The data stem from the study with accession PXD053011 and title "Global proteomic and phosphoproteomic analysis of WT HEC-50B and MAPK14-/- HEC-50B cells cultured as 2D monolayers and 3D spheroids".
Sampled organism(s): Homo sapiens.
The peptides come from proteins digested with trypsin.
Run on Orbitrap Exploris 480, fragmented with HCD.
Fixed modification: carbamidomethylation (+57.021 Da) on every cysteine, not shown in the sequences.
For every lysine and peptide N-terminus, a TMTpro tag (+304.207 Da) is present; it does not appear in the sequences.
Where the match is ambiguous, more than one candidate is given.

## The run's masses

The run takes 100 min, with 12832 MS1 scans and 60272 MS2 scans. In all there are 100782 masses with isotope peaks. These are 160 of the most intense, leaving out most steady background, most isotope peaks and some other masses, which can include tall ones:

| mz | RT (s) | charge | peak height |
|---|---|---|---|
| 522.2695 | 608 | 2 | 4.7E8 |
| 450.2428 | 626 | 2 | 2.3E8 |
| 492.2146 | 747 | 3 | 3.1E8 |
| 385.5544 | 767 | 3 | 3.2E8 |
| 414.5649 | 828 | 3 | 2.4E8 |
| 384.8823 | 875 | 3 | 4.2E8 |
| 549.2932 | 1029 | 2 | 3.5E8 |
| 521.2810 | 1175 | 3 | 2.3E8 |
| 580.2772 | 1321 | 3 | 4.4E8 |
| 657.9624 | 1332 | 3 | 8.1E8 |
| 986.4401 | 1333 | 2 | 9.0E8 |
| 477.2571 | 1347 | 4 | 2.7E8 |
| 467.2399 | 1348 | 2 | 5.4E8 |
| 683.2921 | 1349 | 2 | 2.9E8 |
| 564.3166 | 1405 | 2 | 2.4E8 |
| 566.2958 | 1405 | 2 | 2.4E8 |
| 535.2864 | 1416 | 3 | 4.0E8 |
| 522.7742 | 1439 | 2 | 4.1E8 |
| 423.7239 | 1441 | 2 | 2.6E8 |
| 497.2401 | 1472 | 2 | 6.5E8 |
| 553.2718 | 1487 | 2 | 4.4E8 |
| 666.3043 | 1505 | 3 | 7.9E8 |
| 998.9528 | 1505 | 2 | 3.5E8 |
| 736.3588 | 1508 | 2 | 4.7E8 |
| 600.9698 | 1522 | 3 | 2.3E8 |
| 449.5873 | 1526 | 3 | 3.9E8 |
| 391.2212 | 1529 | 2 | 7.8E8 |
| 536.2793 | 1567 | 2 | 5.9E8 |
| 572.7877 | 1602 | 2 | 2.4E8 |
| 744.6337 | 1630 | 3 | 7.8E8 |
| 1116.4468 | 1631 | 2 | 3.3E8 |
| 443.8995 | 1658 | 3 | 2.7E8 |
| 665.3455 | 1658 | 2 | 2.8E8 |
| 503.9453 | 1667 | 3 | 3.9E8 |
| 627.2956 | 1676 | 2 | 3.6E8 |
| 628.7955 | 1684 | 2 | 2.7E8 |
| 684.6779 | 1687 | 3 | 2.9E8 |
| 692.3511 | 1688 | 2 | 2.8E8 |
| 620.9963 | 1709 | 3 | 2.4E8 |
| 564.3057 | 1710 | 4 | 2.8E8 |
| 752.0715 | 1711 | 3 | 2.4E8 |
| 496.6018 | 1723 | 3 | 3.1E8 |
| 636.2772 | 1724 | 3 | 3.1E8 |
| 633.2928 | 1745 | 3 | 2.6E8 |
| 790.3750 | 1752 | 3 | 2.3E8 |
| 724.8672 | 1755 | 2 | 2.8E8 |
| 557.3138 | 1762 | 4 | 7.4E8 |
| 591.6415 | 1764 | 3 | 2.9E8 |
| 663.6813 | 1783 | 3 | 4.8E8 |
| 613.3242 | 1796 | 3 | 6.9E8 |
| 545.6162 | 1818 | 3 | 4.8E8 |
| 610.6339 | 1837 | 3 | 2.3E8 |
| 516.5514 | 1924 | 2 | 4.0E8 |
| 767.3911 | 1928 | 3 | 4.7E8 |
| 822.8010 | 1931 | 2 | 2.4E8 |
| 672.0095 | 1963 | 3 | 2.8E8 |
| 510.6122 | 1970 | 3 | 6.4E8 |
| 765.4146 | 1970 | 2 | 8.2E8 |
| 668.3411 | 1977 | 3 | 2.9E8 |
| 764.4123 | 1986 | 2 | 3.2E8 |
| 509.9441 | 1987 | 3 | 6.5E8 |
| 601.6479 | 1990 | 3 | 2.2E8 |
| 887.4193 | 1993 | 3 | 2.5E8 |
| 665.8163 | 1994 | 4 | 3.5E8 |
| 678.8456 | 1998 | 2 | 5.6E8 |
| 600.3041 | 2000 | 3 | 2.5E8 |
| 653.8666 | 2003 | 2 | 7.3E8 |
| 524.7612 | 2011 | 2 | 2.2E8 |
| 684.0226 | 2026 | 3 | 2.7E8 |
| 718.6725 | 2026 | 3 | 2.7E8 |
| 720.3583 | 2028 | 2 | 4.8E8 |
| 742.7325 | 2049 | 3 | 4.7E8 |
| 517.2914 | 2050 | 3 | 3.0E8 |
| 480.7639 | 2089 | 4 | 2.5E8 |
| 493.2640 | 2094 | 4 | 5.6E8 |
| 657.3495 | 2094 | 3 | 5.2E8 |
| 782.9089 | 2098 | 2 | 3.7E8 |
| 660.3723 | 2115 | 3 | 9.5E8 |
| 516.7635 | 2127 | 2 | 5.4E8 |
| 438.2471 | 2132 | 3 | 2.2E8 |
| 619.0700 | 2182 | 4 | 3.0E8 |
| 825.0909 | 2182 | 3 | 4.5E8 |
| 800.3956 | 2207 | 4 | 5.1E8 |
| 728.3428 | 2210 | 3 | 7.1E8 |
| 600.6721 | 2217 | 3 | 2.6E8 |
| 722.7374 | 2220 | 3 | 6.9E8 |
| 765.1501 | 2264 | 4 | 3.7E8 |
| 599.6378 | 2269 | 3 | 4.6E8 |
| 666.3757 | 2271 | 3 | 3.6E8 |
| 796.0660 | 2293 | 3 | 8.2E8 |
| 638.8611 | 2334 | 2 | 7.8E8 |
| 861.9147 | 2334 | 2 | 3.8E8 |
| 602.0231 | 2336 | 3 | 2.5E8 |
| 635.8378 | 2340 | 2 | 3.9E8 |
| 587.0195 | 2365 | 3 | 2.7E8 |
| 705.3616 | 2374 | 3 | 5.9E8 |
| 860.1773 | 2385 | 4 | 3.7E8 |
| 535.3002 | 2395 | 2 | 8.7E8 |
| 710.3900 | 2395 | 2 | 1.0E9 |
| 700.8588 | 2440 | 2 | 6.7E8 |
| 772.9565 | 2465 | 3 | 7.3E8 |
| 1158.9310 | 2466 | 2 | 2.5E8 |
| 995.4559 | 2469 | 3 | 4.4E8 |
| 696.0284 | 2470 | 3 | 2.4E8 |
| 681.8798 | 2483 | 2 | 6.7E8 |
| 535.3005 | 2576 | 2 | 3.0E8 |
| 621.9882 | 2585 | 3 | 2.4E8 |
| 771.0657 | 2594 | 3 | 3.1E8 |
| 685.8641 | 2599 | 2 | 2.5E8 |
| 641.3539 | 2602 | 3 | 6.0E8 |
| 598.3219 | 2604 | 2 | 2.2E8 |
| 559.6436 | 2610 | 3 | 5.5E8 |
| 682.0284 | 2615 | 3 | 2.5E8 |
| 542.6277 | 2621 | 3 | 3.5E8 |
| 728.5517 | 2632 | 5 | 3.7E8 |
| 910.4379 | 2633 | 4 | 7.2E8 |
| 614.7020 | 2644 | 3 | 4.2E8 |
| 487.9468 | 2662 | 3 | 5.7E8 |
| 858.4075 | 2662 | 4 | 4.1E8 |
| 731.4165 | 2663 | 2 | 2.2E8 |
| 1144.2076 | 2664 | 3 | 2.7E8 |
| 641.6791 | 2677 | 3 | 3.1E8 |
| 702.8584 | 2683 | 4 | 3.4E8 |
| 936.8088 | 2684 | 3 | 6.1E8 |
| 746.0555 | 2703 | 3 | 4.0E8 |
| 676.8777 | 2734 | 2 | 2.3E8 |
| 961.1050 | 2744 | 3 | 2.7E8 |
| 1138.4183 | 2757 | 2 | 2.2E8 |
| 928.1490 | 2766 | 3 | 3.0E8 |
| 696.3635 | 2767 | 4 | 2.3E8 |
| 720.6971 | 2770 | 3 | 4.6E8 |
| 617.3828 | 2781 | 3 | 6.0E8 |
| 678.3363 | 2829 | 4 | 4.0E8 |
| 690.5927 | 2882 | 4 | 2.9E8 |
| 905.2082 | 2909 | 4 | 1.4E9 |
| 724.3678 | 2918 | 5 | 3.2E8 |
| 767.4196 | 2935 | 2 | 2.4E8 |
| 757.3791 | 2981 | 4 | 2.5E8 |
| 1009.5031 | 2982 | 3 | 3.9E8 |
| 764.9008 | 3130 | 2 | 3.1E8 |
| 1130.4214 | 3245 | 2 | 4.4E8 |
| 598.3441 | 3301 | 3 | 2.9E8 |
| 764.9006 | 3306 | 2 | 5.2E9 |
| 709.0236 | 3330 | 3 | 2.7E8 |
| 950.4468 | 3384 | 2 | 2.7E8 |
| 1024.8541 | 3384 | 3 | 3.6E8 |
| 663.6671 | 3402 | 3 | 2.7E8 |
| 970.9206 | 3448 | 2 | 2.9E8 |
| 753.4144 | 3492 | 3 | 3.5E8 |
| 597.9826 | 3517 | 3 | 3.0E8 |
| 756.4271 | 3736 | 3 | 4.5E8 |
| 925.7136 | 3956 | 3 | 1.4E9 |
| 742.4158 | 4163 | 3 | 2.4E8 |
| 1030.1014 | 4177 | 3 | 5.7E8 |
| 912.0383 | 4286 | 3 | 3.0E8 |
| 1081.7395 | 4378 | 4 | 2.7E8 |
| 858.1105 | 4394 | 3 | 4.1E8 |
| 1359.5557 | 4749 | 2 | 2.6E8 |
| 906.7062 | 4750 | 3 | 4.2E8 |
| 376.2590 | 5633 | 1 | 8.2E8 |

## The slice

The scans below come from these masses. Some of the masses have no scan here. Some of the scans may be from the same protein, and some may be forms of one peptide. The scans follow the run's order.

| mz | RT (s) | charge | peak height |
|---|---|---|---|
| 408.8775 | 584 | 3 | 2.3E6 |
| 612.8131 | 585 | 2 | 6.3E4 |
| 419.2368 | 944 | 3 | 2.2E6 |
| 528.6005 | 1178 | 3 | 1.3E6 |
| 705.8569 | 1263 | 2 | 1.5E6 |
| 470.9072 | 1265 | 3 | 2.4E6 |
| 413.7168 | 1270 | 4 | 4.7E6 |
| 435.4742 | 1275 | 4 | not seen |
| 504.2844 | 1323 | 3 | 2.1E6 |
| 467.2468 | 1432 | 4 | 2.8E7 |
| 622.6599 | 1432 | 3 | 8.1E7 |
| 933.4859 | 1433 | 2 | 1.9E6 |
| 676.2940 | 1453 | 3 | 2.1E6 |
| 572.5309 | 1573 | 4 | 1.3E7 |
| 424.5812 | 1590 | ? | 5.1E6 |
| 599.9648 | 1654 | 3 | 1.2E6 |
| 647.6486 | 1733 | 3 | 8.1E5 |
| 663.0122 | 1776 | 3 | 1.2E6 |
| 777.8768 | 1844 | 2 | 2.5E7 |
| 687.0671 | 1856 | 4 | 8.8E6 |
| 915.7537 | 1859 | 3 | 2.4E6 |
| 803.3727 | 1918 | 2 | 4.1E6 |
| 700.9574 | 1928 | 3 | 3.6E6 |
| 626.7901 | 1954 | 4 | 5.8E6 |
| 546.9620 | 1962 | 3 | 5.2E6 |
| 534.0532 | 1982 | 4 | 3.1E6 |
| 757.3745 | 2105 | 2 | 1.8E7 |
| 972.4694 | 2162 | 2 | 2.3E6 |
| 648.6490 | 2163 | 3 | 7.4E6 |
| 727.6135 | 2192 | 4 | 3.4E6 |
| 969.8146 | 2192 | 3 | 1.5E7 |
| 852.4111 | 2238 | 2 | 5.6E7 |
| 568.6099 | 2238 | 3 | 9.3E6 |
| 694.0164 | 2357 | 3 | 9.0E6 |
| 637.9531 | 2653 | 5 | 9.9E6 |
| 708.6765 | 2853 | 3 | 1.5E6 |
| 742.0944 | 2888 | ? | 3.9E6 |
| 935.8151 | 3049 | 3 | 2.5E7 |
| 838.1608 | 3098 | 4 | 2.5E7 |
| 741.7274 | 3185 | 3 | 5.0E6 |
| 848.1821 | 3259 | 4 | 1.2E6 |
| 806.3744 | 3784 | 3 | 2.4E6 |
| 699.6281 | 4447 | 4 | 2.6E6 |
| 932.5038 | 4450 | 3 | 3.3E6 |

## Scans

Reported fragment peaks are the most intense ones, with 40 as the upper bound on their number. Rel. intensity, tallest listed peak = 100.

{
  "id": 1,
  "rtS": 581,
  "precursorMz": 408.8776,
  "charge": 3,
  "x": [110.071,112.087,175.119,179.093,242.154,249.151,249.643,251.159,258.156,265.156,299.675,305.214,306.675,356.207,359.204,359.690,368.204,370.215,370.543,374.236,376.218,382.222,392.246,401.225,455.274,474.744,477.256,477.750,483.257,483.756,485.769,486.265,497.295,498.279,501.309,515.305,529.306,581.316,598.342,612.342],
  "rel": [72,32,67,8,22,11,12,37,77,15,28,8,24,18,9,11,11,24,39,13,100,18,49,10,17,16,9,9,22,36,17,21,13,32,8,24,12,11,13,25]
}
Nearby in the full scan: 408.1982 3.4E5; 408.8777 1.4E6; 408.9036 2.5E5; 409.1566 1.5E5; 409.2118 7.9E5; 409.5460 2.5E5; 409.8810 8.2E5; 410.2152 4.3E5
Hits:
1) SHT[+79.9663]PSRR [0.98]
Source protein: Serine/arginine repetitive matrix protein 2 (SRRM2, Q9UQ35) (or a close relative)
Labelled peaks: 110.071 imm(H), 112.087 imm(R-NH3), 175.119 y1, 249.151 y4-H2O^2+, 249.643 y4-NH3^2+, 258.156 y4^2+, 265.156 b2^2+, 299.675 y5-H3PO4^2+, 305.214 tag ion, 306.675 b3-H3PO4^2+, 368.204 y6-H3PO4^2+, 376.218 parent-H3PO4^3+, 392.246 b1, 401.225 y3-NH3, 497.295 y4-H2O, 498.279 y4-NH3, 501.309 a2, 515.305 y4, 529.306 b2, 598.342 y5-H3PO4, 612.342 b3-H3PO4

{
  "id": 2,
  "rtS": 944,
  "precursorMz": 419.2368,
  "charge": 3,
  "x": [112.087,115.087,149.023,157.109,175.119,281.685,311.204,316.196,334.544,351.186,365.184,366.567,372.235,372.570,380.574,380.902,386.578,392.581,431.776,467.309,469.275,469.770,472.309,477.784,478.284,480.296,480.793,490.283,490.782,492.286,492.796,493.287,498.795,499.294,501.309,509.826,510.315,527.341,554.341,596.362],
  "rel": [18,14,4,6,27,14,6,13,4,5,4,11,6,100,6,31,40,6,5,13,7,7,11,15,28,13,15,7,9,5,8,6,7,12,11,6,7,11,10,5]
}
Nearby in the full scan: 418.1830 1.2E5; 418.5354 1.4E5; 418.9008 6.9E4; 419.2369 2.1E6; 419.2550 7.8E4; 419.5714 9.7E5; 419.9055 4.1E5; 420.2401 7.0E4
Hits:
1) TRS[+79.9663]PVRR [0.35]
2) none of these [0.65]
Source protein: Serine/arginine repetitive matrix protein 2 (SRRM2, Q9UQ35), if the peptide is right
Labelled peaks: 112.087 imm(R-NH3), 157.109 y1-H2O, 175.119 y1, 281.685 b2^2+, 316.196 b3-H3PO4^2+, 365.184 b3^2+, 386.578 parent-H3PO4^3+, 510.315 y4-NH3, 527.341 y4, 596.362 y5-H3PO4

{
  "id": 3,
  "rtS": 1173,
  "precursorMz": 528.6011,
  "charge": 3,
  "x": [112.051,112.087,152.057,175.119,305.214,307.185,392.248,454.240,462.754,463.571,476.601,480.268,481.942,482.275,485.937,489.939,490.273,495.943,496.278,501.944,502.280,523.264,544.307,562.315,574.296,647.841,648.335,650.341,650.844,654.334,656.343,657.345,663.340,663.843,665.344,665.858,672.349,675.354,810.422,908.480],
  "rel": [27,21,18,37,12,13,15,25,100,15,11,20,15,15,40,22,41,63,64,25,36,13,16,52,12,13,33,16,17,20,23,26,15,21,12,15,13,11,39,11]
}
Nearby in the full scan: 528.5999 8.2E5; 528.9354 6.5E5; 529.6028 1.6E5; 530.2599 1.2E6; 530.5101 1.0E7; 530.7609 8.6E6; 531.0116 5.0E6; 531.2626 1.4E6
Hits:
1) SST[+79.9663]PPRQSPSR [0.65]
2) SS[+79.9663]TPPRQSPSR [0.20]
Too few site-determining ions to place the modification firmly.
Source protein: Serine/arginine repetitive matrix protein 2 (SRRM2, Q9UQ35)
Labelled peaks (first sequence): 112.087 imm(R-NH3), 175.119 y1, 305.214 tag ion, 392.248 b1, 454.240 y8-NH3^2+, 462.754 y8^2+, 495.943 parent-H3PO4^3+, 496.278 parent-H3PO4^3+ 13C, 562.315 b3-H3PO4, 574.296 y5, 656.343 b10-H3PO4^2+, 810.422 y7-NH3

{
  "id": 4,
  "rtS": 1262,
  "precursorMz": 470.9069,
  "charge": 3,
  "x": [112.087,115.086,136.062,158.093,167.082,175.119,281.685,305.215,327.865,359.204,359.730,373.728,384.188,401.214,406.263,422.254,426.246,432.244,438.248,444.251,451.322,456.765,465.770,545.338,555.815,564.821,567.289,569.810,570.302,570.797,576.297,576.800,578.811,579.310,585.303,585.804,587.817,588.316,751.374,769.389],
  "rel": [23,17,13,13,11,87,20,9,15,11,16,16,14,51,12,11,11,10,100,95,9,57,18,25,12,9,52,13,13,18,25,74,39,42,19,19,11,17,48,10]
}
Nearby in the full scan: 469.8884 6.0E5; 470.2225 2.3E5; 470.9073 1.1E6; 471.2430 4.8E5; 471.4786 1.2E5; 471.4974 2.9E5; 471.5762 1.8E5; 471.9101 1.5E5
Hits:
1) TRPSPS[+79.9663]PER [0.98]
Source protein: Serine/arginine repetitive matrix protein 2 (SRRM2, Q9UQ35)
Labelled peaks: 112.087 imm(R-NH3), 158.093 y1-NH3, 175.119 y1, 281.685 b2^2+, 305.215 tag ion, 373.728 b4^2+, 384.188 y3-NH3, 401.214 y3, 406.263 b1, 422.254 b5^2+, 438.248 parent-H3PO4^3+, 456.765 b6-H3PO4^2+, 545.338 b2-NH3, 567.289 y5-H3PO4, 569.810 b8-H3PO4^2+, 751.374 y7-H3PO4

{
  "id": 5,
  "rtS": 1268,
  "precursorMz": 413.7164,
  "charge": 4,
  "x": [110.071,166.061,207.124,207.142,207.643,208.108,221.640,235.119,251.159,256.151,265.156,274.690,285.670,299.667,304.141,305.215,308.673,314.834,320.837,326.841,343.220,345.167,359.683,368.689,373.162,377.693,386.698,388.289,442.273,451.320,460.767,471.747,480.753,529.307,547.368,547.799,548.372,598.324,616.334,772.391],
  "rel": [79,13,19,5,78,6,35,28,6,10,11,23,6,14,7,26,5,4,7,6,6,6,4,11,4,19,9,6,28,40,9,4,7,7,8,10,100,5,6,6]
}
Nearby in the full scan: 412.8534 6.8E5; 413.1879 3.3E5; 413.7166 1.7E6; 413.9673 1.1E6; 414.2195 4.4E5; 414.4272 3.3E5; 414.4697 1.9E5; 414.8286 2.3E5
Hits:
1) HSSSS[+79.9663]PHPK [0.65]
2) HSSS[+79.9663]SPHPK [0.15]
3) HSS[+79.9663]SSPHPK [0.15]
Too few site-determining ions to place the modification firmly.
Source protein: Serine/arginine repetitive matrix protein 2 (SRRM2, Q9UQ35)
Labelled peaks (first sequence): 110.071 imm(H), 207.124 int PH-CO, 221.640 b1^2+, 235.119 int PH, 256.151 b2-H2O^2+, 265.156 b2^2+, 274.690 y2^2+, 299.667 b3-H2O^2+, 305.215 tag ion, 308.673 b3^2+, 343.220 y3^2+, 386.698 b5-H3PO4^2+, 442.273 b1, 451.320 y1, 529.307 b2, 548.372 y2, 598.324 b3-H2O, 616.334 b3, 772.391 b5-H3PO4

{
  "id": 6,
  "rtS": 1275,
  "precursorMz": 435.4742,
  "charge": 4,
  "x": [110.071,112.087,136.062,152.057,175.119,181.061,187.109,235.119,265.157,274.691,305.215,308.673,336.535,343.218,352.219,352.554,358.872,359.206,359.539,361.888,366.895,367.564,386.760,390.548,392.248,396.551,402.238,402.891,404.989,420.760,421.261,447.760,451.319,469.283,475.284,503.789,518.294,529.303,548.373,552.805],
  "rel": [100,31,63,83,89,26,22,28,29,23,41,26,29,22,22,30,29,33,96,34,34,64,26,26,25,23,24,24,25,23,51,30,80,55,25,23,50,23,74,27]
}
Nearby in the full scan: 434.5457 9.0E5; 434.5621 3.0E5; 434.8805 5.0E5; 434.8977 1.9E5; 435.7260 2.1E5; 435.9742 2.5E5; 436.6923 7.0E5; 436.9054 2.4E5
Hits:
1) SHSSSS[+79.9663]PHPK [0.60]
2) SHSSS[+79.9663]SPHPK [0.15]
3) SHSS[+79.9663]SSPHPK [0.15]
4) SHS[+79.9663]SSSPHPK [0.05]
Too few site-determining ions to place the modification firmly.
Source protein: Serine/arginine repetitive matrix protein 2 (SRRM2, Q9UQ35)
Labelled peaks (first sequence): 110.071 imm(H), 265.157 b2^2+, 274.691 y2^2+, 305.215 tag ion, 308.673 b3^2+, 343.218 y3^2+, 392.248 b1, 451.319 y1, 529.303 b2, 548.373 y2

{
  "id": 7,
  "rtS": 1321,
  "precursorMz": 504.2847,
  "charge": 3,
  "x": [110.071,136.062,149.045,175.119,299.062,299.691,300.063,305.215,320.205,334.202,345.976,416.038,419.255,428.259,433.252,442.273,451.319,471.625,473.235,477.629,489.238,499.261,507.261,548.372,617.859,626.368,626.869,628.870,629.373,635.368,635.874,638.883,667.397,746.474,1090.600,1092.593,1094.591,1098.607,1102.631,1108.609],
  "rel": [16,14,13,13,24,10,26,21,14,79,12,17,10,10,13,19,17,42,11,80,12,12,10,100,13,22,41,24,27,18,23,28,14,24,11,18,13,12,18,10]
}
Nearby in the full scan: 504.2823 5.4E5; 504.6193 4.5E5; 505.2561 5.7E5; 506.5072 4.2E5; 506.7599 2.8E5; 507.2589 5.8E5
Hits:
1) HRS[+79.9663]PTPK [0.99]
Source protein: Serine/arginine repetitive matrix protein 2 (SRRM2, Q9UQ35)
Labelled peaks: 110.071 imm(H), 299.691 b2^2+, 305.215 tag ion, 334.202 b3-H3PO4^2+, 433.252 b5-H3PO4^2+, 442.273 b1, 451.319 y1, 471.625 parent-H3PO4^3+, 473.235 b5-H2O^2+, 548.372 y2, 667.397 b3-H3PO4, 746.474 y4

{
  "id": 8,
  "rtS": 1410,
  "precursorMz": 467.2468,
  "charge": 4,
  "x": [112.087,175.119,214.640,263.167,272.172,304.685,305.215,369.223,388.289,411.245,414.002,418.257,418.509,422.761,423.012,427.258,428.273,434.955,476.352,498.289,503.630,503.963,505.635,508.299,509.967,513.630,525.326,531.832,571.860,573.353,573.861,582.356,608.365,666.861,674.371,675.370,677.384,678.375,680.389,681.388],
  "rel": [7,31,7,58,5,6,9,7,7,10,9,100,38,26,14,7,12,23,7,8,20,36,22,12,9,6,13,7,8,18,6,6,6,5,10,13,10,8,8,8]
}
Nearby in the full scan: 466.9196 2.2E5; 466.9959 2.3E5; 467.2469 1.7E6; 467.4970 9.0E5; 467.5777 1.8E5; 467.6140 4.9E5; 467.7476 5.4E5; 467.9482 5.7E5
Hits:
1) QKS[+79.9663]QT[+79.9663]PPRR [0.99]
Source protein: Serine/arginine repetitive matrix protein 2 (SRRM2, Q9UQ35)
Labelled peaks: 112.087 imm(R-NH3), 175.119 y1, 214.640 y3^2+, 263.167 y4^2+, 304.685 y5-H3PO4^2+, 305.215 tag ion, 411.245 y3-NH3, 428.273 y3, 508.299 y4-NH3, 525.326 y4, 531.832 b4-H3PO4^2+, 608.365 y5-H3PO4

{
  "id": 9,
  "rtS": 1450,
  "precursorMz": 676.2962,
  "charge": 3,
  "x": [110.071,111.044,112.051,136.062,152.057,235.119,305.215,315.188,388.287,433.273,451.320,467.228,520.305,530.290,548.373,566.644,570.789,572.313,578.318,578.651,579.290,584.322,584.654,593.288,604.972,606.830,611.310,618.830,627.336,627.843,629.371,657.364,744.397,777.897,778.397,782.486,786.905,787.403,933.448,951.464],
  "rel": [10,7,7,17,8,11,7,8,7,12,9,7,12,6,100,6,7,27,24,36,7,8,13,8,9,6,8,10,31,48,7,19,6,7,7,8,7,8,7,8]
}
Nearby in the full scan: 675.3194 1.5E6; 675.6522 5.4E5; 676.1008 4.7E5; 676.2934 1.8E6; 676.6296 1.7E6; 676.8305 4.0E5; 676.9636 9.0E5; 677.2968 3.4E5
Hits:
1) QSHSS[+79.9663]S[+79.9663]S[+79.9663]PHPK [0.85]
2) QSHS[+79.9663]SS[+79.9663]S[+79.9663]PHPK [0.05]
3) QSHS[+79.9663]S[+79.9663]SS[+79.9663]PHPK [0.05]
Too few site-determining ions to place the modification firmly.
Source protein: Serine/arginine repetitive matrix protein 2 (SRRM2, Q9UQ35)
Labelled peaks (first sequence): 110.071 imm(H), 305.215 tag ion, 433.273 b1, 451.320 y1, 520.305 b2, 548.373 y2, 629.371 a3, 657.364 b3, 744.397 b4, 782.486 y4

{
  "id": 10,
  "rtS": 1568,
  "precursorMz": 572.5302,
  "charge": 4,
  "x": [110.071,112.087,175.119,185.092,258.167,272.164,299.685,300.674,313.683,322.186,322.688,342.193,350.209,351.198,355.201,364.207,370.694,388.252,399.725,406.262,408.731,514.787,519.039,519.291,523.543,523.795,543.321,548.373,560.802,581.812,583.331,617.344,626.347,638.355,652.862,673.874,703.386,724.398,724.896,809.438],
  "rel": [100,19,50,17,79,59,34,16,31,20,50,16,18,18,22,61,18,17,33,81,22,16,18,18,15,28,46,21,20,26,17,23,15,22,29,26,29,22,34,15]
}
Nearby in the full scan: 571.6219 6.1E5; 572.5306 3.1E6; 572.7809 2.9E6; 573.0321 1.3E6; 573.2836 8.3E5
Hits:
1) THTTALAGRS[+79.9663]PS[+79.9663]PASGRR [0.30]
2) THTT[+79.9663]ALAGRSPS[+79.9663]PASGRR [0.30]
3) THT[+79.9663]TALAGRSPS[+79.9663]PASGRR [0.10]
4) THTT[+79.9663]ALAGRS[+79.9663]PSPASGRR [0.05]
5) none of these [0.25]
Too few site-determining ions to place the modification firmly.
Source protein: Serine/arginine repetitive matrix protein 2 (SRRM2, Q9UQ35), if the peptide is right
Labelled peaks (first sequence): 110.071 imm(H), 112.087 imm(R-NH3), 175.119 y1, 272.164 b2^2+, 313.683 b3-H2O^2+, 322.186 y6^2+, 322.688 b3^2+, 364.207 b4-H2O^2+, 399.725 b5-H2O^2+, 406.262 b1, 408.731 b5^2+, 543.321 b2, 809.438 y8-H3PO4

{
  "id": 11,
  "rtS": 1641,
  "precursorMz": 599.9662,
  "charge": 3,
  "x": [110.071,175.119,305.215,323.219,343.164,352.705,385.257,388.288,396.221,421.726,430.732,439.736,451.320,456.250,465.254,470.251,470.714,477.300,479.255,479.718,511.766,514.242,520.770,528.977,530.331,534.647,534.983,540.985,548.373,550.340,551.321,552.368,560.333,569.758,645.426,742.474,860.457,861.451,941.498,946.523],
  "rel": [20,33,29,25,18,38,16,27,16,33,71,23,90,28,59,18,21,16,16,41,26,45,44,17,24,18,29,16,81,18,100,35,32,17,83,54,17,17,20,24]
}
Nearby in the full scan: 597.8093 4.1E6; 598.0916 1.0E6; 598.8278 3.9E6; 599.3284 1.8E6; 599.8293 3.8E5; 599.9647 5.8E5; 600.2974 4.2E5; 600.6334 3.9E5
Hits:
1) SRSS[+79.9663]SS[+79.9663]PPPK [0.45]
2) S[+79.9663]RSSSS[+79.9663]PPPK [0.40]
3) SRS[+79.9663]SSS[+79.9663]PPPK [0.10]
Too few site-determining ions to place the modification firmly.
Source protein: Serine/arginine repetitive matrix protein 2 (SRRM2, Q9UQ35)
Labelled peaks (first sequence): 305.215 tag ion, 323.219 y3^2+, 352.705 b4-H3PO4^2+, 396.221 b5-H3PO4^2+, 451.320 y1, 479.718 b6-H3PO4^2+, 530.331 b2-H2O, 548.373 y2, 645.426 y3, 742.474 y4

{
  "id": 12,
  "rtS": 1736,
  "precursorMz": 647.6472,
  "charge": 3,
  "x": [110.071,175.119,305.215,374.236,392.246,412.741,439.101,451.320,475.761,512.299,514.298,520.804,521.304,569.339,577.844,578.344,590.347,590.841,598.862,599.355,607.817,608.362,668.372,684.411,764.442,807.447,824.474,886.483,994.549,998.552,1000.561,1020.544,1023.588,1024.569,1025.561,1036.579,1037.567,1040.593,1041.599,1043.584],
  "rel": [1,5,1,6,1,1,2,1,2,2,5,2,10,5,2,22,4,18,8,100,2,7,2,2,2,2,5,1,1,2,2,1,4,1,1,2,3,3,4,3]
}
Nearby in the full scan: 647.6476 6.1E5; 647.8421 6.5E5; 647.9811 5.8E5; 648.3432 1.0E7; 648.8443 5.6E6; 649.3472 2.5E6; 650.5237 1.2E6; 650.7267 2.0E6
Hits:
1) YSHSGSSS[+79.9663]PDTK [0.25]
2) YSHSGSS[+79.9663]SPDTK [0.10]
3) YSHS[+79.9663]GSSSPDTK [0.05]
4) Y[+79.9663]SHSGSSSPDTK [0.05]
5) none of these [0.55]
Too few site-determining ions to place the modification firmly.
Source protein: Serine/arginine repetitive matrix protein 2 (SRRM2, Q9UQ35), if the peptide is right
Labelled peaks (first sequence): 110.071 imm(H), 305.215 tag ion, 451.320 y1, 764.442 y4

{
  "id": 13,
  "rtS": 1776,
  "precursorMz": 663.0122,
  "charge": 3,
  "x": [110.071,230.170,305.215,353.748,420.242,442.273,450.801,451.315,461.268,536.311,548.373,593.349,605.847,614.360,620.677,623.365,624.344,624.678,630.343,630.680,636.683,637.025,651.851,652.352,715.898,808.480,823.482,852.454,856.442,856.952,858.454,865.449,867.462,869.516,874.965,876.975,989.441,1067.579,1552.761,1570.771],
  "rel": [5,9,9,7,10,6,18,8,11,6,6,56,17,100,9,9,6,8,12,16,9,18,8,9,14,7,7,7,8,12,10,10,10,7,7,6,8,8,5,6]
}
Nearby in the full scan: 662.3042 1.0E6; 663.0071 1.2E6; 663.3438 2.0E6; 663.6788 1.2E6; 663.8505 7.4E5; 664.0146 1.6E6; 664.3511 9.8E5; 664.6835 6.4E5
Hits:
1) HSCSGSS[+79.9663]PPRVK [0.35]
2) HS[+79.9663]CSGSSPPRVK [0.30]
3) HSCS[+79.9663]GSSPPRVK [0.15]
4) HSCSGS[+79.9663]SPPRVK [0.10]
Too few site-determining ions to place the modification firmly.
Source protein: Serine/arginine repetitive matrix protein 2 (SRRM2, Q9UQ35)
Labelled peaks (first sequence): 110.071 imm(H), 305.215 tag ion, 353.748 y3^2+, 442.273 b1, 450.801 y5^2+, 451.315 y1, 630.343 parent-H3PO4^3+, 630.680 parent-H3PO4^3+ 13C, 989.441 b7-H3PO4

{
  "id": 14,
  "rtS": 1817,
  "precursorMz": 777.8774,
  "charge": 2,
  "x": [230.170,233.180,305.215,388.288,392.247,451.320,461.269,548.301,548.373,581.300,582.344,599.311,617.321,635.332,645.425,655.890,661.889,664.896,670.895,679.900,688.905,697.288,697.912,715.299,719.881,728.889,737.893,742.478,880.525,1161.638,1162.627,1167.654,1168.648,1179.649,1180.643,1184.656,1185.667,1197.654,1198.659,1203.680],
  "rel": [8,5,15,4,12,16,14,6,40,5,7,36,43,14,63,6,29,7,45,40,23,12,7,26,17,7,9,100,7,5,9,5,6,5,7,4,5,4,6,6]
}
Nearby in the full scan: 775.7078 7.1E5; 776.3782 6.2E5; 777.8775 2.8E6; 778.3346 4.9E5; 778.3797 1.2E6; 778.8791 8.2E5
Hits:
1) SS[+79.9663]SS[+79.9663]PPPK [0.60]
2) SSS[+79.9663]S[+79.9663]PPPK [0.35]
Too few site-determining ions to place the modification firmly.
Source protein: Serine/arginine repetitive matrix protein 2 (SRRM2, Q9UQ35)
Labelled peaks (first sequence): 305.215 tag ion, 392.247 b1, 451.320 y1, 461.269 b2-H3PO4, 548.301 b3-H3PO4, 548.373 y2, 645.425 y3, 715.299 b4-H3PO4, 728.889 parent-H3PO4^2+, 742.478 y4

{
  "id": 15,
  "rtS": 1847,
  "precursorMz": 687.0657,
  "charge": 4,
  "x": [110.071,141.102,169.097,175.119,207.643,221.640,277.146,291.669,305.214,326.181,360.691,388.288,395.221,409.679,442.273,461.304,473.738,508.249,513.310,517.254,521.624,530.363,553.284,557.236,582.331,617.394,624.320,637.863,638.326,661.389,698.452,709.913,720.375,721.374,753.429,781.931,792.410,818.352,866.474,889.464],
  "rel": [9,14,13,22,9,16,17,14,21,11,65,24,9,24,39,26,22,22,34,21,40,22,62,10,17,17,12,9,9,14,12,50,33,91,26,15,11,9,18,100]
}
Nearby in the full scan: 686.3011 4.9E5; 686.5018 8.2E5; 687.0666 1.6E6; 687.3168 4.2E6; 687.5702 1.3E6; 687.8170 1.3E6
Hits:
1) HAS[+79.9663]S[+79.9663]S[+79.9663]PESPKPAPAPGSHR [0.90]
Source protein: Serine/arginine repetitive matrix protein 2 (SRRM2, Q9UQ35)
Labelled peaks: 110.071 imm(H), 141.102 int PA-CO, 169.097 int PA, 175.119 y1, 221.640 b1^2+, 277.146 y5^2+, 291.669 b3-H3PO4^2+, 305.214 tag ion, 442.273 b1, 513.310 b2, 530.363 int PK, 553.284 y5, 582.331 b3-H3PO4, 617.394 int SPK, 624.320 y6, 661.389 y10^2+, 698.452 int PKPA, 709.913 y11^2+, 721.374 y7, 753.429 y12^2+, 792.410 y8, 866.474 y14^2+, 889.464 y9

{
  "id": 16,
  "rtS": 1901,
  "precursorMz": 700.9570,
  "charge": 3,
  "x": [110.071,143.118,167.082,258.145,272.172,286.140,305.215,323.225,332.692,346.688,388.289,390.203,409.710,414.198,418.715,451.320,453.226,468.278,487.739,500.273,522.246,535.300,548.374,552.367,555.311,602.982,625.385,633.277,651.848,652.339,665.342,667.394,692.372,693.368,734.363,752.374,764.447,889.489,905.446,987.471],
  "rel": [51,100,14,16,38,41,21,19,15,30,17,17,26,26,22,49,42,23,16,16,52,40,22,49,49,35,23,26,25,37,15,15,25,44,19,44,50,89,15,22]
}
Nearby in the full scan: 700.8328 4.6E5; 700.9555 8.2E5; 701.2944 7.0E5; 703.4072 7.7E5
Hits:
1) YSHSGS[+79.9663]S[+79.9663]S[+79.9663]PDTK [0.90]
2) YSHS[+79.9663]GSS[+79.9663]S[+79.9663]PDTK [0.05]
Too few site-determining ions to place the modification firmly.
Source protein: Serine/arginine repetitive matrix protein 2 (SRRM2, Q9UQ35)
Labelled peaks (first sequence): 110.071 imm(H), 305.215 tag ion, 346.688 b3^2+, 390.203 b4^2+, 409.710 b5-H2O^2+, 418.715 b5^2+, 451.320 y1, 453.226 b6-H3PO4^2+, 468.278 b1, 552.367 y2, 555.311 b2, 667.394 y3, 692.372 b3, 764.447 y4, 905.446 b6-H3PO4

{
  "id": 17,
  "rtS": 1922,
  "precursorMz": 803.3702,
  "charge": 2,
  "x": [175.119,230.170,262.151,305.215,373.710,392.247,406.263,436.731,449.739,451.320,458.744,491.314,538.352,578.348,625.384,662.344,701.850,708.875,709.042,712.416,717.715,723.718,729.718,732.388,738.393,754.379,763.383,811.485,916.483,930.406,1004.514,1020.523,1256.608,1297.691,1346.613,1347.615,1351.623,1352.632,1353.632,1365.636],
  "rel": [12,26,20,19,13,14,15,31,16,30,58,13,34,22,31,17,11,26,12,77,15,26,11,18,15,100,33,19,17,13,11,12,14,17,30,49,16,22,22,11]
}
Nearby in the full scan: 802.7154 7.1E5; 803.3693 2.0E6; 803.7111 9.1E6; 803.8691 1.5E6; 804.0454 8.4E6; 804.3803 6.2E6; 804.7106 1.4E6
Hits:
1) SVSPCS[+79.9663]NVESR [0.95]
Source protein: Serine/arginine repetitive matrix protein 2 (SRRM2, Q9UQ35)
Labelled peaks: 175.119 y1, 262.151 y2, 305.215 tag ion, 392.247 b1, 491.314 b2, 578.348 b3, 754.379 parent-H3PO4^2+, 930.406 y8-H3PO4

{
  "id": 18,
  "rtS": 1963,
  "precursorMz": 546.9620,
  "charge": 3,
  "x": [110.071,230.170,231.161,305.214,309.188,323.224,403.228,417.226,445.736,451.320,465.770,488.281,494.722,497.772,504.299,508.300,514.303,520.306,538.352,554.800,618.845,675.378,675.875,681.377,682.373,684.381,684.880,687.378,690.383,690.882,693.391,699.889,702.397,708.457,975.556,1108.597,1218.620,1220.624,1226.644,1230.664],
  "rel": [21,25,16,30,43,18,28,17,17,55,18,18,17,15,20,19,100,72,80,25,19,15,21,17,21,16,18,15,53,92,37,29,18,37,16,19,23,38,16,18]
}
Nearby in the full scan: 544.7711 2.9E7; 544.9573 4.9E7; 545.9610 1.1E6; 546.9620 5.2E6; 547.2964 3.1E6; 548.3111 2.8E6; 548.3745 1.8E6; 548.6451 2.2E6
Hits:
1) RSS[+79.9663]SEGLSK [0.75]
2) RS[+79.9663]SSEGLSK [0.20]
Too few site-determining ions to place the modification firmly.
Source protein: Leucine zipper protein 1 (LUZP1, Q86V48)
Labelled peaks (first sequence): 231.161 b1^2+, 305.214 tag ion, 309.188 b3-H3PO4^2+, 417.226 b5-H3PO4^2+, 445.736 b6-H3PO4^2+, 451.320 y1, 494.722 b6^2+, 514.303 parent-H3PO4^3+, 538.352 y2, 708.457 y4

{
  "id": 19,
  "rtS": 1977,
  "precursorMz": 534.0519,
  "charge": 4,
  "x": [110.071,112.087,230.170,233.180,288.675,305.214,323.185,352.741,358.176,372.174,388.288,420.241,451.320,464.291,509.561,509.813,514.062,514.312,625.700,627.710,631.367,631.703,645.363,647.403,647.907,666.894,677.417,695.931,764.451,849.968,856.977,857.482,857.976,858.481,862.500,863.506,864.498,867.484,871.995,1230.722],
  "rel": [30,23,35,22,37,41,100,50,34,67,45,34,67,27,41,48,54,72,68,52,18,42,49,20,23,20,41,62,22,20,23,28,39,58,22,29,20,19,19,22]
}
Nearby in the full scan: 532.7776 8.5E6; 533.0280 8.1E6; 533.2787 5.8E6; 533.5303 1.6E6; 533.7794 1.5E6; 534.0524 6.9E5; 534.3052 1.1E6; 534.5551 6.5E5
Hits:
1) DRS[+79.9663]PPKSPEK [0.99]
Source protein: Serine/arginine repetitive matrix protein 2 (SRRM2, Q9UQ35)
Labelled peaks: 112.087 imm(R-NH3), 288.675 b2^2+, 305.214 tag ion, 323.185 b3-H3PO4^2+, 372.174 b3^2+, 420.241 b1, 451.320 y1, 464.291 y7^3+, 509.561 parent-H3PO4^4+, 509.813 parent-H3PO4^4+ 13C, 645.363 b3-H3PO4, 647.403 y6^2+, 647.907 y6^2+ 13C, 677.417 y3, 695.931 y7^2+, 764.451 y4, 857.482 y9^2+

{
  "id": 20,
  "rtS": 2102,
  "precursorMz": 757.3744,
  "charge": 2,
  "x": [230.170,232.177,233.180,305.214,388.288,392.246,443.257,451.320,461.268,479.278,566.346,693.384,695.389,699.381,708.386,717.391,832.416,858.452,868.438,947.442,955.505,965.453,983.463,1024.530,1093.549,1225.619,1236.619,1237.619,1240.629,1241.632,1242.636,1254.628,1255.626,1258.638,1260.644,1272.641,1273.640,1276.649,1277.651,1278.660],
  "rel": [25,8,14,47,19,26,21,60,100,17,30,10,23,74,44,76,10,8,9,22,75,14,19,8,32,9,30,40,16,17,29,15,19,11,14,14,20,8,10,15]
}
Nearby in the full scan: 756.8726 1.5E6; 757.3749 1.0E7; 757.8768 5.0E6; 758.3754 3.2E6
Hits:
1) SS[+79.9663]PYEDK [0.99]
Source protein: Serine/arginine repetitive matrix protein 2 (SRRM2, Q9UQ35)
Labelled peaks: 305.214 tag ion, 392.246 b1, 451.320 y1, 461.268 b2-H3PO4, 566.346 y2, 695.389 y3, 708.386 parent-H3PO4^2+, 858.452 y4, 955.505 y5, 965.453 b6-H3PO4, 1024.530 y6-H3PO4

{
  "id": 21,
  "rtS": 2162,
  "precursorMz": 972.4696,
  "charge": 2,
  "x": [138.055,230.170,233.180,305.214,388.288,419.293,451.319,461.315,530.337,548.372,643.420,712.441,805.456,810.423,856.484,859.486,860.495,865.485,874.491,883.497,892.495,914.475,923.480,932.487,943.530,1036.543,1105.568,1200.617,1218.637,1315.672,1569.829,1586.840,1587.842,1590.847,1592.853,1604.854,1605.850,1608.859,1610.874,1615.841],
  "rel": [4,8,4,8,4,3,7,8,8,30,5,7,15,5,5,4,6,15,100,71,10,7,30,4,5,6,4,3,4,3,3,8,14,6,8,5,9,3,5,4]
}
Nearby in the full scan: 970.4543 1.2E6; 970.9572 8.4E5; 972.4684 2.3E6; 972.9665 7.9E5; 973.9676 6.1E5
Hits:
1) RS[+79.9663]LS[+79.9663]GSSPCPK [0.95]
Source protein: Serine/arginine repetitive matrix protein 2 (SRRM2, Q9UQ35)
Labelled peaks: 305.214 tag ion, 451.319 y1, 461.315 b1, 530.337 b2-H3PO4, 548.372 y2, 643.420 b3-H3PO4, 805.456 y4, 810.423 b4-H3PO4, 892.495 y5, 923.480 parent-H3PO4^2+, 1036.543 y7, 1105.568 y8-H3PO4, 1218.637 y9-H3PO4

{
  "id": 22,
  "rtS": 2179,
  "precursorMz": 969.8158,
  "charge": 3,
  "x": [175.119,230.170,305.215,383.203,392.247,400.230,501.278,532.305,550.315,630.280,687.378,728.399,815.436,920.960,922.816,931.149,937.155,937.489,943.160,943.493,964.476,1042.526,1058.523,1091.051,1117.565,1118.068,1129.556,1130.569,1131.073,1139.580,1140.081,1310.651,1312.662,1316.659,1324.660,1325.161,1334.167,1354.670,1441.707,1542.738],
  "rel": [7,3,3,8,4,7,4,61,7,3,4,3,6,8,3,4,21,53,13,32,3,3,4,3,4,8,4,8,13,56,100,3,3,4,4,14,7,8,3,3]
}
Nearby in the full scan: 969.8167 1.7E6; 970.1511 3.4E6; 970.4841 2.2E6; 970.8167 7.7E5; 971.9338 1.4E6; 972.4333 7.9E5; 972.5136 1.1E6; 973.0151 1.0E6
Hits:
1) SGT[+79.9663]PPRQGSITSPQANEQSVTPQR [0.95]
Source protein: Serine/arginine repetitive matrix protein 2 (SRRM2, Q9UQ35)
Labelled peaks: 175.119 y1, 305.215 tag ion, 383.203 y3-NH3, 392.247 b1, 400.230 y3, 501.278 y4, 532.305 b3-H3PO4, 630.280 b3, 687.378 y6, 728.399 b12-H3PO4^2+, 815.436 y7, 937.155 parent-H3PO4^3+, 937.489 parent-H3PO4^3+ 13C, 964.476 y18^2+, 1042.526 y19^2+, 1058.523 y9, 1091.051 y20^2+, 1129.556 y10, 1130.569 y21-H2O^2+, 1131.073 y21-NH3^2+, 1139.580 y21^2+, 1140.081 y21^2+ 13C, 1354.670 y12, 1441.707 y13, 1542.738 y14

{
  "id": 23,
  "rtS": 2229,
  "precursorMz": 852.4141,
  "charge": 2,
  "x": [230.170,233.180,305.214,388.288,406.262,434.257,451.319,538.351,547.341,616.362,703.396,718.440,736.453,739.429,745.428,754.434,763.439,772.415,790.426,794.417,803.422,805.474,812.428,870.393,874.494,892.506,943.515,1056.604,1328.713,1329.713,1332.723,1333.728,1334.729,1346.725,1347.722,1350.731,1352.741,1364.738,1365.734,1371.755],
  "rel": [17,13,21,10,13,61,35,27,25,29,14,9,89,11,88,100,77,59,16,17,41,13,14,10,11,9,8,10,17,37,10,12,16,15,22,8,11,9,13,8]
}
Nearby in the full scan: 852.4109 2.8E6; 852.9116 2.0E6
Hits:
1) EIS[+79.9663]SS[+79.9663]PTSK [0.90]
Source protein: Serine/arginine repetitive matrix protein 2 (SRRM2, Q9UQ35)
Labelled peaks: 305.214 tag ion, 406.262 a1, 434.257 b1, 451.319 y1, 538.351 y2, 547.341 b2, 616.362 b3-H3PO4, 703.396 b4-H3PO4, 718.440 y4-H2O, 736.453 y4, 803.422 parent-H3PO4^2+, 805.474 y5-H3PO4, 870.393 b5-H3PO4, 892.506 y6-H3PO4

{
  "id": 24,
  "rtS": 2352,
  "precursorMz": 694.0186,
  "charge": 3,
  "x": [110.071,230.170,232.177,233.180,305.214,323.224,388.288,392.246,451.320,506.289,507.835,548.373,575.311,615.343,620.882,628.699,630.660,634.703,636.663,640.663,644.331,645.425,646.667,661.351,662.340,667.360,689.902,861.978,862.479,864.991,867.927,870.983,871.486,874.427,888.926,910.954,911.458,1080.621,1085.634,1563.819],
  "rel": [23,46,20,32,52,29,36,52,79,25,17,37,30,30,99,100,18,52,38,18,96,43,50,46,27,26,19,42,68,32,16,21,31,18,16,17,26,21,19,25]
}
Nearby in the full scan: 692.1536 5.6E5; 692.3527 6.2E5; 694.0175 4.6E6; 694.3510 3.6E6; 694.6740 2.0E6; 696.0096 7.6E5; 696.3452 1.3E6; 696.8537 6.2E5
Hits:
1) SNS[+79.9663]S[+79.9663]PEMKK [0.99]
Source protein: Serine/arginine repetitive matrix protein 2 (SRRM2, Q9UQ35)
Labelled peaks: 305.214 tag ion, 392.246 b1, 451.320 y1, 506.289 b2, 507.835 y3^2+, 575.311 b3-H3PO4, 620.882 y5^2+, 661.351 parent-H3PO4^3+

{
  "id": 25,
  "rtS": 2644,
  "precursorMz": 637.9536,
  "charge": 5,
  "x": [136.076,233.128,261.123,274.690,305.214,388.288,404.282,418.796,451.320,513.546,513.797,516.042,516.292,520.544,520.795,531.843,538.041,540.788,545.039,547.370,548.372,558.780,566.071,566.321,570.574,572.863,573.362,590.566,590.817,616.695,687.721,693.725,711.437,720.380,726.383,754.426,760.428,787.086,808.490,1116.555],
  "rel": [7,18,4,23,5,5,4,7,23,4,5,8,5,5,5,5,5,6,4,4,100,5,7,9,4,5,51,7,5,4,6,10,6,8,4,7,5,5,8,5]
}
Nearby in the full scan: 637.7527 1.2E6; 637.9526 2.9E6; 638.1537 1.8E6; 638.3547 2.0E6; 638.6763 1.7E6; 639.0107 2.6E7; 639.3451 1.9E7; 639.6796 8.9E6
Hits:
1) VKPET[+79.9663]PPRQSHSGSISPYPK with an M+1 precursor [0.65]
2) VKPETPPRQSHSGSIS[+79.9663]PYPK with an M+1 precursor [0.15]
3) none of these [0.20]
Too few site-determining ions to place the modification firmly.
Source protein: Serine/arginine repetitive matrix protein 2 (SRRM2, Q9UQ35), if the peptide is right
Labelled peaks (first sequence): 136.076 imm(Y), 233.128 int PY-CO, 261.123 int PY, 274.690 y2^2+, 305.214 tag ion, 404.282 b1, 418.796 b2^2+, 451.320 y1, 531.843 b4^2+, 548.372 y2, 573.362 b5-H3PO4^2+, 711.437 y3, 726.383 b14^3+, 808.490 y4

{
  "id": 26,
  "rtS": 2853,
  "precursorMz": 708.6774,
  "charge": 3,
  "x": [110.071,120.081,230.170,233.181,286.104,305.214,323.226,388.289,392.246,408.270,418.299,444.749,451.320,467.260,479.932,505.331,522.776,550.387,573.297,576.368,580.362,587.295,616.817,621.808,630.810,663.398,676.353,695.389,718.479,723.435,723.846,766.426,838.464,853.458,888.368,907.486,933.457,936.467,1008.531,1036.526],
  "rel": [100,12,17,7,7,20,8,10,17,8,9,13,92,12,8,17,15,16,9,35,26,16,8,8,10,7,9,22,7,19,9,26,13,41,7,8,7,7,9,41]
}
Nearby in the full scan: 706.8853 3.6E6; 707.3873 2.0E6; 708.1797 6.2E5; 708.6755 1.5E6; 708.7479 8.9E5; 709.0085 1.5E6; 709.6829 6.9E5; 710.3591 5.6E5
Hits:
1) SLAFDS[+79.9663]EHSADEK [0.99]
Source protein: Histone-lysine N-methyltransferase, H3 lysine-36 specific (NSD1, Q96L73)
Labelled peaks: 110.071 imm(H), 120.081 imm(F), 305.214 tag ion, 392.246 b1, 451.320 y1, 505.331 b2, 576.368 b3, 580.362 y2, 587.295 b8-H3PO4^2+, 630.810 b9-H3PO4^2+, 695.389 y3, 723.435 b4, 723.846 b11-H3PO4^2+, 766.426 y4, 838.464 b5, 853.458 y5, 907.486 b6-H3PO4, 1036.526 b7-H3PO4

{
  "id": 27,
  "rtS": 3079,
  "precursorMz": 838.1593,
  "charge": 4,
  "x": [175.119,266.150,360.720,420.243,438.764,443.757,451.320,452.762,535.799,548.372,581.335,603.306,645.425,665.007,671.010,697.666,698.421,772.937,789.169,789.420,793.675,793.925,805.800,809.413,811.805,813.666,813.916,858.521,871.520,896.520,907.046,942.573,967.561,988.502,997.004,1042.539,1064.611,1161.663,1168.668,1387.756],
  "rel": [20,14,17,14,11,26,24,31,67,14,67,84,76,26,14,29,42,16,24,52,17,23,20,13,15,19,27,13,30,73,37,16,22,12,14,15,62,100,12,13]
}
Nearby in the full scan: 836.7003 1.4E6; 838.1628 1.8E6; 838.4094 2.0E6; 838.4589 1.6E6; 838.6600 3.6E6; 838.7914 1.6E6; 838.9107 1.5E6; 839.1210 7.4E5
Hits:
1) SATRPSPS[+79.9663]PERSS[+79.9663]TGPEPPAPTPLLAER [0.20]
2) SATRPSPS[+79.9663]PERS[+79.9663]STGPEPPAPTPLLAER [0.20]
3) SATRPSPS[+79.9663]PERSST[+79.9663]GPEPPAPTPLLAER [0.15]
4) SATRPS[+79.9663]PSPERSS[+79.9663]TGPEPPAPTPLLAER [0.10]
5) none of these [0.35]
Too few site-determining ions to place the modification firmly.
Source protein: Serine/arginine repetitive matrix protein 2 (SRRM2, Q9UQ35), if the peptide is right
Labelled peaks (first sequence): 175.119 y1, 266.150 int PPA, 360.720 b4^2+, 443.757 b6-H2O^2+, 452.762 b6^2+, 535.799 b8-H3PO4^2+, 581.335 y11^2+, 698.421 y6, 813.666 parent-H3PO4^4+, 813.916 parent-H3PO4^4+ 13C, 896.520 y8, 967.561 y9, 1042.539 y20-H3PO4^2+, 1064.611 y10, 1161.663 y11, 1387.756 y13

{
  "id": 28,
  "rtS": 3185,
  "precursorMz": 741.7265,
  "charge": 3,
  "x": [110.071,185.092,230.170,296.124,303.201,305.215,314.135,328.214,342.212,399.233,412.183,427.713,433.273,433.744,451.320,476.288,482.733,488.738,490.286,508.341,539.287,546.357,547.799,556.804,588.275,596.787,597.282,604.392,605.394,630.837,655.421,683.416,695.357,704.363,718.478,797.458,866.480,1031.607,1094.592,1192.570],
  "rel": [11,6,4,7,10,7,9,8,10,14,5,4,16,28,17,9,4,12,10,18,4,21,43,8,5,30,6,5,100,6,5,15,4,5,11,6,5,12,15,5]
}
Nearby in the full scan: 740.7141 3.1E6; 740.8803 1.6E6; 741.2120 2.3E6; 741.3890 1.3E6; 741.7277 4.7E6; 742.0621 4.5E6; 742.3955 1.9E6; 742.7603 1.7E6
Hits:
1) QLHNS[+79.9663]LDPSELPGK [0.99]
Source protein: Leucine zipper protein 1 (LUZP1, Q86V48)
Labelled peaks: 110.071 imm(H), 185.092 int PS, 296.124 int PSE-H2O, 303.201 y3^2+, 305.215 tag ion, 314.135 int PSE, 342.212 b3^2+, 399.233 b4^2+, 433.273 b1, 433.744 b5-H3PO4^2+, 451.320 y1, 482.733 b5^2+, 490.286 b6-H3PO4^2+, 508.341 y2, 546.357 b2, 547.799 b7-H3PO4^2+, 588.275 b7-NH3^2+, 596.787 b7^2+, 605.394 y3, 655.421 a3, 683.416 b3, 704.363 b10-H3PO4^2+, 718.478 y4, 797.458 b4, 866.480 b5-H3PO4, 1031.607 y7, 1094.592 b7-H3PO4, 1192.570 b7

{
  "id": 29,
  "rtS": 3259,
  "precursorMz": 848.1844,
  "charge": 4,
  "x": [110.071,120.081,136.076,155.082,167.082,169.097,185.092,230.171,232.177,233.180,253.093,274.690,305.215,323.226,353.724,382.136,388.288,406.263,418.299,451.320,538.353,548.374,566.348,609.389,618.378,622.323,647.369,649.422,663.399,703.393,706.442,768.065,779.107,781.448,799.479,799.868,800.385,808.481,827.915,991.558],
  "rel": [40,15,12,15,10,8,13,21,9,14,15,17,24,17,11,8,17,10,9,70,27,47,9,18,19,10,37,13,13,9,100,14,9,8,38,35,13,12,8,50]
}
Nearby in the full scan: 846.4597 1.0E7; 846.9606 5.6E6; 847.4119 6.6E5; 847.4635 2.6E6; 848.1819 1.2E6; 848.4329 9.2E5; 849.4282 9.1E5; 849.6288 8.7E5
Hits:
1) TATS[+79.9663]PKETVEEGVEHDPGMPASK [0.60]
2) TAT[+79.9663]SPKETVEEGVEHDPGMPASK [0.25]
3) TATSPKET[+79.9663]VEEGVEHDPGMPASK [0.05]
Too few site-determining ions to place the modification firmly.
Source protein: Histone-lysine N-methyltransferase, H3 lysine-36 specific (NSD1, Q96L73)
Labelled peaks (first sequence): 110.071 imm(H), 155.082 int PG, 169.097 int PA, 253.093 int HD, 305.215 tag ion, 353.724 y4^2+, 382.136 int EHD, 406.263 b1, 451.320 y1, 538.353 y2, 609.389 y3, 622.323 y9^2+, 647.369 b4-H3PO4, 663.399 int KET, 706.442 y4, 800.385 b16^3+, 991.558 y7

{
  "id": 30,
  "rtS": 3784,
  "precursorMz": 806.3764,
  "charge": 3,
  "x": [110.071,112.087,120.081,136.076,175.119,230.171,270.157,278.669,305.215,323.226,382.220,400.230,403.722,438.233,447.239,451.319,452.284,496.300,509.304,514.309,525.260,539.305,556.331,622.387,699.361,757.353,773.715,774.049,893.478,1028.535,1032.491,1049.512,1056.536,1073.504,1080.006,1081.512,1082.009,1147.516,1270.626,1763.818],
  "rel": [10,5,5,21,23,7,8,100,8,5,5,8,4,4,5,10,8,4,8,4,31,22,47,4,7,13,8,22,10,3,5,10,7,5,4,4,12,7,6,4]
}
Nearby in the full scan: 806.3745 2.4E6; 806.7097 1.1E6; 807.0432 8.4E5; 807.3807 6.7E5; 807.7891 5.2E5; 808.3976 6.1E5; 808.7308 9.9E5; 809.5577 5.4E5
Hits:
1) FGIS[+79.9663]DSYVDGSSFDPQRR [0.99]
Source protein: Serine/arginine repetitive matrix protein 2 (SRRM2, Q9UQ35)
Labelled peaks: 112.087 imm(R-NH3), 120.081 imm(F), 136.076 imm(Y), 175.119 y1, 270.157 y4-NH3^2+, 278.669 y4^2+, 305.215 tag ion, 382.220 int PQR, 452.284 b1, 509.304 b2, 525.260 y9^2+, 539.305 y4-NH3, 556.331 y4, 622.387 b3, 757.353 y13^2+, 773.715 parent-H3PO4^3+, 774.049 parent-H3PO4^3+ 13C, 1032.491 y9-NH3, 1049.512 y9, 1056.536 b7-H3PO4, 1147.516 y10-NH3, 1270.626 b9-H3PO4, 1763.818 b14-H3PO4

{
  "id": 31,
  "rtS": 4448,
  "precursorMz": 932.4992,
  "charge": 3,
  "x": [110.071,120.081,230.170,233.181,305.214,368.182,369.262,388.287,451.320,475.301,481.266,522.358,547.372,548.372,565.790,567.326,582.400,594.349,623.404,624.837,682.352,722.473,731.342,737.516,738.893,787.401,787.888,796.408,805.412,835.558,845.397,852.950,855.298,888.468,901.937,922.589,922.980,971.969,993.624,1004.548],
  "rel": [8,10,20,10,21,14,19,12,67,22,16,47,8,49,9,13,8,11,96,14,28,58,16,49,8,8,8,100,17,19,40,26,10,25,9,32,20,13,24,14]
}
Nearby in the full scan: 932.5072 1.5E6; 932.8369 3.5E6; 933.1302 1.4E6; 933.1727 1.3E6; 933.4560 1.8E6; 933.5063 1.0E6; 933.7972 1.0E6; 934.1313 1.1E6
Hits:
1) KPDS[+79.9663]DDDLDIASLVTAK [0.99]
Source protein: Leucine zipper protein 1 (LUZP1, Q86V48)
Labelled peaks: 305.214 tag ion, 369.262 b1^2+, 451.320 y1, 475.301 b3^2+, 522.358 y2, 567.326 b5-H3PO4^2+, 623.404 y3, 624.837 b6-H3PO4^2+, 682.352 b7-H3PO4^2+, 722.473 y4, 731.342 b7^2+, 737.516 b1, 738.893 b8-H3PO4^2+, 787.888 b8^2+, 796.408 b9-H3PO4^2+, 835.558 y5, 845.397 b9^2+, 852.950 b10-H3PO4^2+, 888.468 b11-H3PO4^2+, 901.937 b10^2+, 922.589 y6, 971.969 b12-H2O^2+, 993.624 y7

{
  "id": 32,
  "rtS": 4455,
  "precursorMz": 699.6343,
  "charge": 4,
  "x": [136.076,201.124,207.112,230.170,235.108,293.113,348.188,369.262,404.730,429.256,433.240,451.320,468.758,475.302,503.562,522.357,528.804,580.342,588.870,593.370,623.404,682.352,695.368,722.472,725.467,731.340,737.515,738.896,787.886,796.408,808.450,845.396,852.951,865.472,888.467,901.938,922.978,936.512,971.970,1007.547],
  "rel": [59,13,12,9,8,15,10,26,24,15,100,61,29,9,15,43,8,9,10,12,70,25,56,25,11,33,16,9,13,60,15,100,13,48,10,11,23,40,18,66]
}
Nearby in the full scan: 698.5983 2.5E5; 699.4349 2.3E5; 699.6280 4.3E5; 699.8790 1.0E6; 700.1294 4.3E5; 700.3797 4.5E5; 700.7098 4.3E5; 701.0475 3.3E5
Same neutral mass as scan 31, in a different charge state and at about the same time. The peaks in common include scan 31's b7^2+, b8^2+, b9^2+, b10^2+, y1, y2, y3 and y4.
Hits:
1) KPDS[+79.9663]DDDLDIASLVTAK [0.90]
Source protein: Leucine zipper protein 1 (LUZP1, Q86V48)
Labelled peaks: 201.124 int SL, 369.262 b1^2+, 451.320 y1, 475.302 b3^2+, 522.357 y2, 623.404 y3, 682.352 b7-H3PO4^2+, 695.368 parent-NH3^4+, 722.472 y4, 731.340 b7^2+, 737.515 b1, 738.896 b8-H3PO4^2+, 787.886 b8^2+, 796.408 b9-H3PO4^2+, 845.396 b9^2+, 852.951 b10-H3PO4^2+, 888.467 b11-H3PO4^2+, 901.938 b10^2+, 971.970 b12-H2O^2+

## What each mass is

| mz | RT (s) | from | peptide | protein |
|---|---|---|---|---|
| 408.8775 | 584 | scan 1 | SHT[+79.9663]PSRR | SRRM2 (or a close relative) |
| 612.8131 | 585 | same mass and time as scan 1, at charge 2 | SHT[+79.9663]PSRR | SRRM2 (or a close relative) |
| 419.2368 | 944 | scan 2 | TRS[+79.9663]PVRR (only a guess) | SRRM2, if the peptide is right |
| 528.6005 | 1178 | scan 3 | SST[+79.9663]PPRQSPSR (site uncertain) | SRRM2 |
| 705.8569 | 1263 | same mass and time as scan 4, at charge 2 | TRPSPS[+79.9663]PER | SRRM2 |
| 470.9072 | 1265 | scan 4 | TRPSPS[+79.9663]PER | SRRM2 |
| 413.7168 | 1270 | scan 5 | HSSSS[+79.9663]PHPK (site uncertain) | SRRM2 |
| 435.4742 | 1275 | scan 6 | SHSSSS[+79.9663]PHPK (site uncertain) | SRRM2 |
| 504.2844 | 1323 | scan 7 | HRS[+79.9663]PTPK | SRRM2 |
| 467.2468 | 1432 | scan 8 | QKS[+79.9663]QT[+79.9663]PPRR | SRRM2 |
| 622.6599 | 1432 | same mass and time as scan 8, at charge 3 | QKS[+79.9663]QT[+79.9663]PPRR | SRRM2 |
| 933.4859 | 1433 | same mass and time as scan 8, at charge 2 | QKS[+79.9663]QT[+79.9663]PPRR | SRRM2 |
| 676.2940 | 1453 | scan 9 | QSHSS[+79.9663]S[+79.9663]S[+79.9663]PHPK (site uncertain) | SRRM2 |
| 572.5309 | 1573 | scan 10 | THTTALAGRS[+79.9663]PS[+79.9663]PASGRR (only a guess) | SRRM2, if the peptide is right |
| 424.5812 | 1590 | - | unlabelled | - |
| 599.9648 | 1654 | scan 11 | SRSS[+79.9663]SS[+79.9663]PPPK (site uncertain) | SRRM2 |
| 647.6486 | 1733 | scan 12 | YSHSGSSS[+79.9663]PDTK (only a guess) | SRRM2, if the peptide is right |
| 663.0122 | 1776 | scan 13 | HSCSGSS[+79.9663]PPRVK (site uncertain) | SRRM2 |
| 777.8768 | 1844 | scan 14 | SS[+79.9663]SS[+79.9663]PPPK (site uncertain) | SRRM2 |
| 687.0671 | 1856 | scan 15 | HAS[+79.9663]S[+79.9663]S[+79.9663]PESPKPAPAPGSHR | SRRM2 |
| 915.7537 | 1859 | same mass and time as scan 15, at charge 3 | HAS[+79.9663]S[+79.9663]S[+79.9663]PESPKPAPAPGSHR | SRRM2 |
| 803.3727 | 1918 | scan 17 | SVSPCS[+79.9663]NVESR | SRRM2 |
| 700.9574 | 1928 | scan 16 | YSHSGS[+79.9663]S[+79.9663]S[+79.9663]PDTK (site uncertain) | SRRM2 |
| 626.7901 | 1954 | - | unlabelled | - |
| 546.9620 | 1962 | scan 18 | RSS[+79.9663]SEGLSK (site uncertain) | LUZP1 |
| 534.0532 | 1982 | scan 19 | DRS[+79.9663]PPKSPEK | SRRM2 |
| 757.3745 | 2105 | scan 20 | SS[+79.9663]PYEDK | SRRM2 |
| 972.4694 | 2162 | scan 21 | RS[+79.9663]LS[+79.9663]GSSPCPK | SRRM2 |
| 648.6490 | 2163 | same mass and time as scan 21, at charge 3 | RS[+79.9663]LS[+79.9663]GSSPCPK | SRRM2 |
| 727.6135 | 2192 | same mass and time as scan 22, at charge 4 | SGT[+79.9663]PPRQGSITSPQANEQSVTPQR | SRRM2 |
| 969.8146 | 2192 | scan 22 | SGT[+79.9663]PPRQGSITSPQANEQSVTPQR | SRRM2 |
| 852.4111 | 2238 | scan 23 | EIS[+79.9663]SS[+79.9663]PTSK | SRRM2 |
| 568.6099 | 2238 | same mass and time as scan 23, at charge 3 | EIS[+79.9663]SS[+79.9663]PTSK | SRRM2 |
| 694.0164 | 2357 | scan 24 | SNS[+79.9663]S[+79.9663]PEMKK | SRRM2 |
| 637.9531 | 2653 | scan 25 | VKPET[+79.9663]PPRQSHSGSISPYPK with an M+1 precursor (uncertain) | SRRM2, if the peptide is right |
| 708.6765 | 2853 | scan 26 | SLAFDS[+79.9663]EHSADEK | NSD1 |
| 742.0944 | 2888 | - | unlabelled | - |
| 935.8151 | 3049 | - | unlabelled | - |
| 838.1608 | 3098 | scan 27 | SATRPSPS[+79.9663]PERSS[+79.9663]TGPEPPAPTPLLAER (only a guess) | SRRM2, if the peptide is right |
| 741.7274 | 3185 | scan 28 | QLHNS[+79.9663]LDPSELPGK | LUZP1 |
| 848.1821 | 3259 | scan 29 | TATS[+79.9663]PKETVEEGVEHDPGMPASK (site uncertain) | NSD1 |
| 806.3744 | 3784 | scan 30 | FGIS[+79.9663]DSYVDGSSFDPQRR | SRRM2 |
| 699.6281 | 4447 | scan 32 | KPDS[+79.9663]DDDLDIASLVTAK | LUZP1 |
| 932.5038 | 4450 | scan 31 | KPDS[+79.9663]DDDLDIASLVTAK | LUZP1 |

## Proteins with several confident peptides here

- Scans 1, 3, 4, 5, 6, 7, 8, 9, 11, 13, 14, 15, 16, 17, 19, 20, 21, 22, 23, 24 and 30: 21 peptides of Serine/arginine repetitive matrix protein 2 (SRRM2, Q9UQ35). These scans cover residues 139-156, 229-235, 332-338, 348-356, 402-411, 433-460, 474-480, 743-751, 777-796, 815-824, 833-843, 846-869, 889-911, 952-962 and 967-978 of its 2752 residues. 1 of the peptides could also come from a close relative. Scans 2, 10, 12, 25 and 27 may belong here too.
- Scans 18, 28, 31 and 32: 3 peptides of Leucine zipper protein 1 (LUZP1, Q86V48). These scans cover residues 572-580, 656-672 and 1038-1051 of its 1076 residues.
- Scans 26 and 29: 2 peptides of Histone-lysine N-methyltransferase, H3 lysine-36 specific (NSD1, Q96L73). These scans cover residues 478-490 and 1507-1529 of its 2696 residues.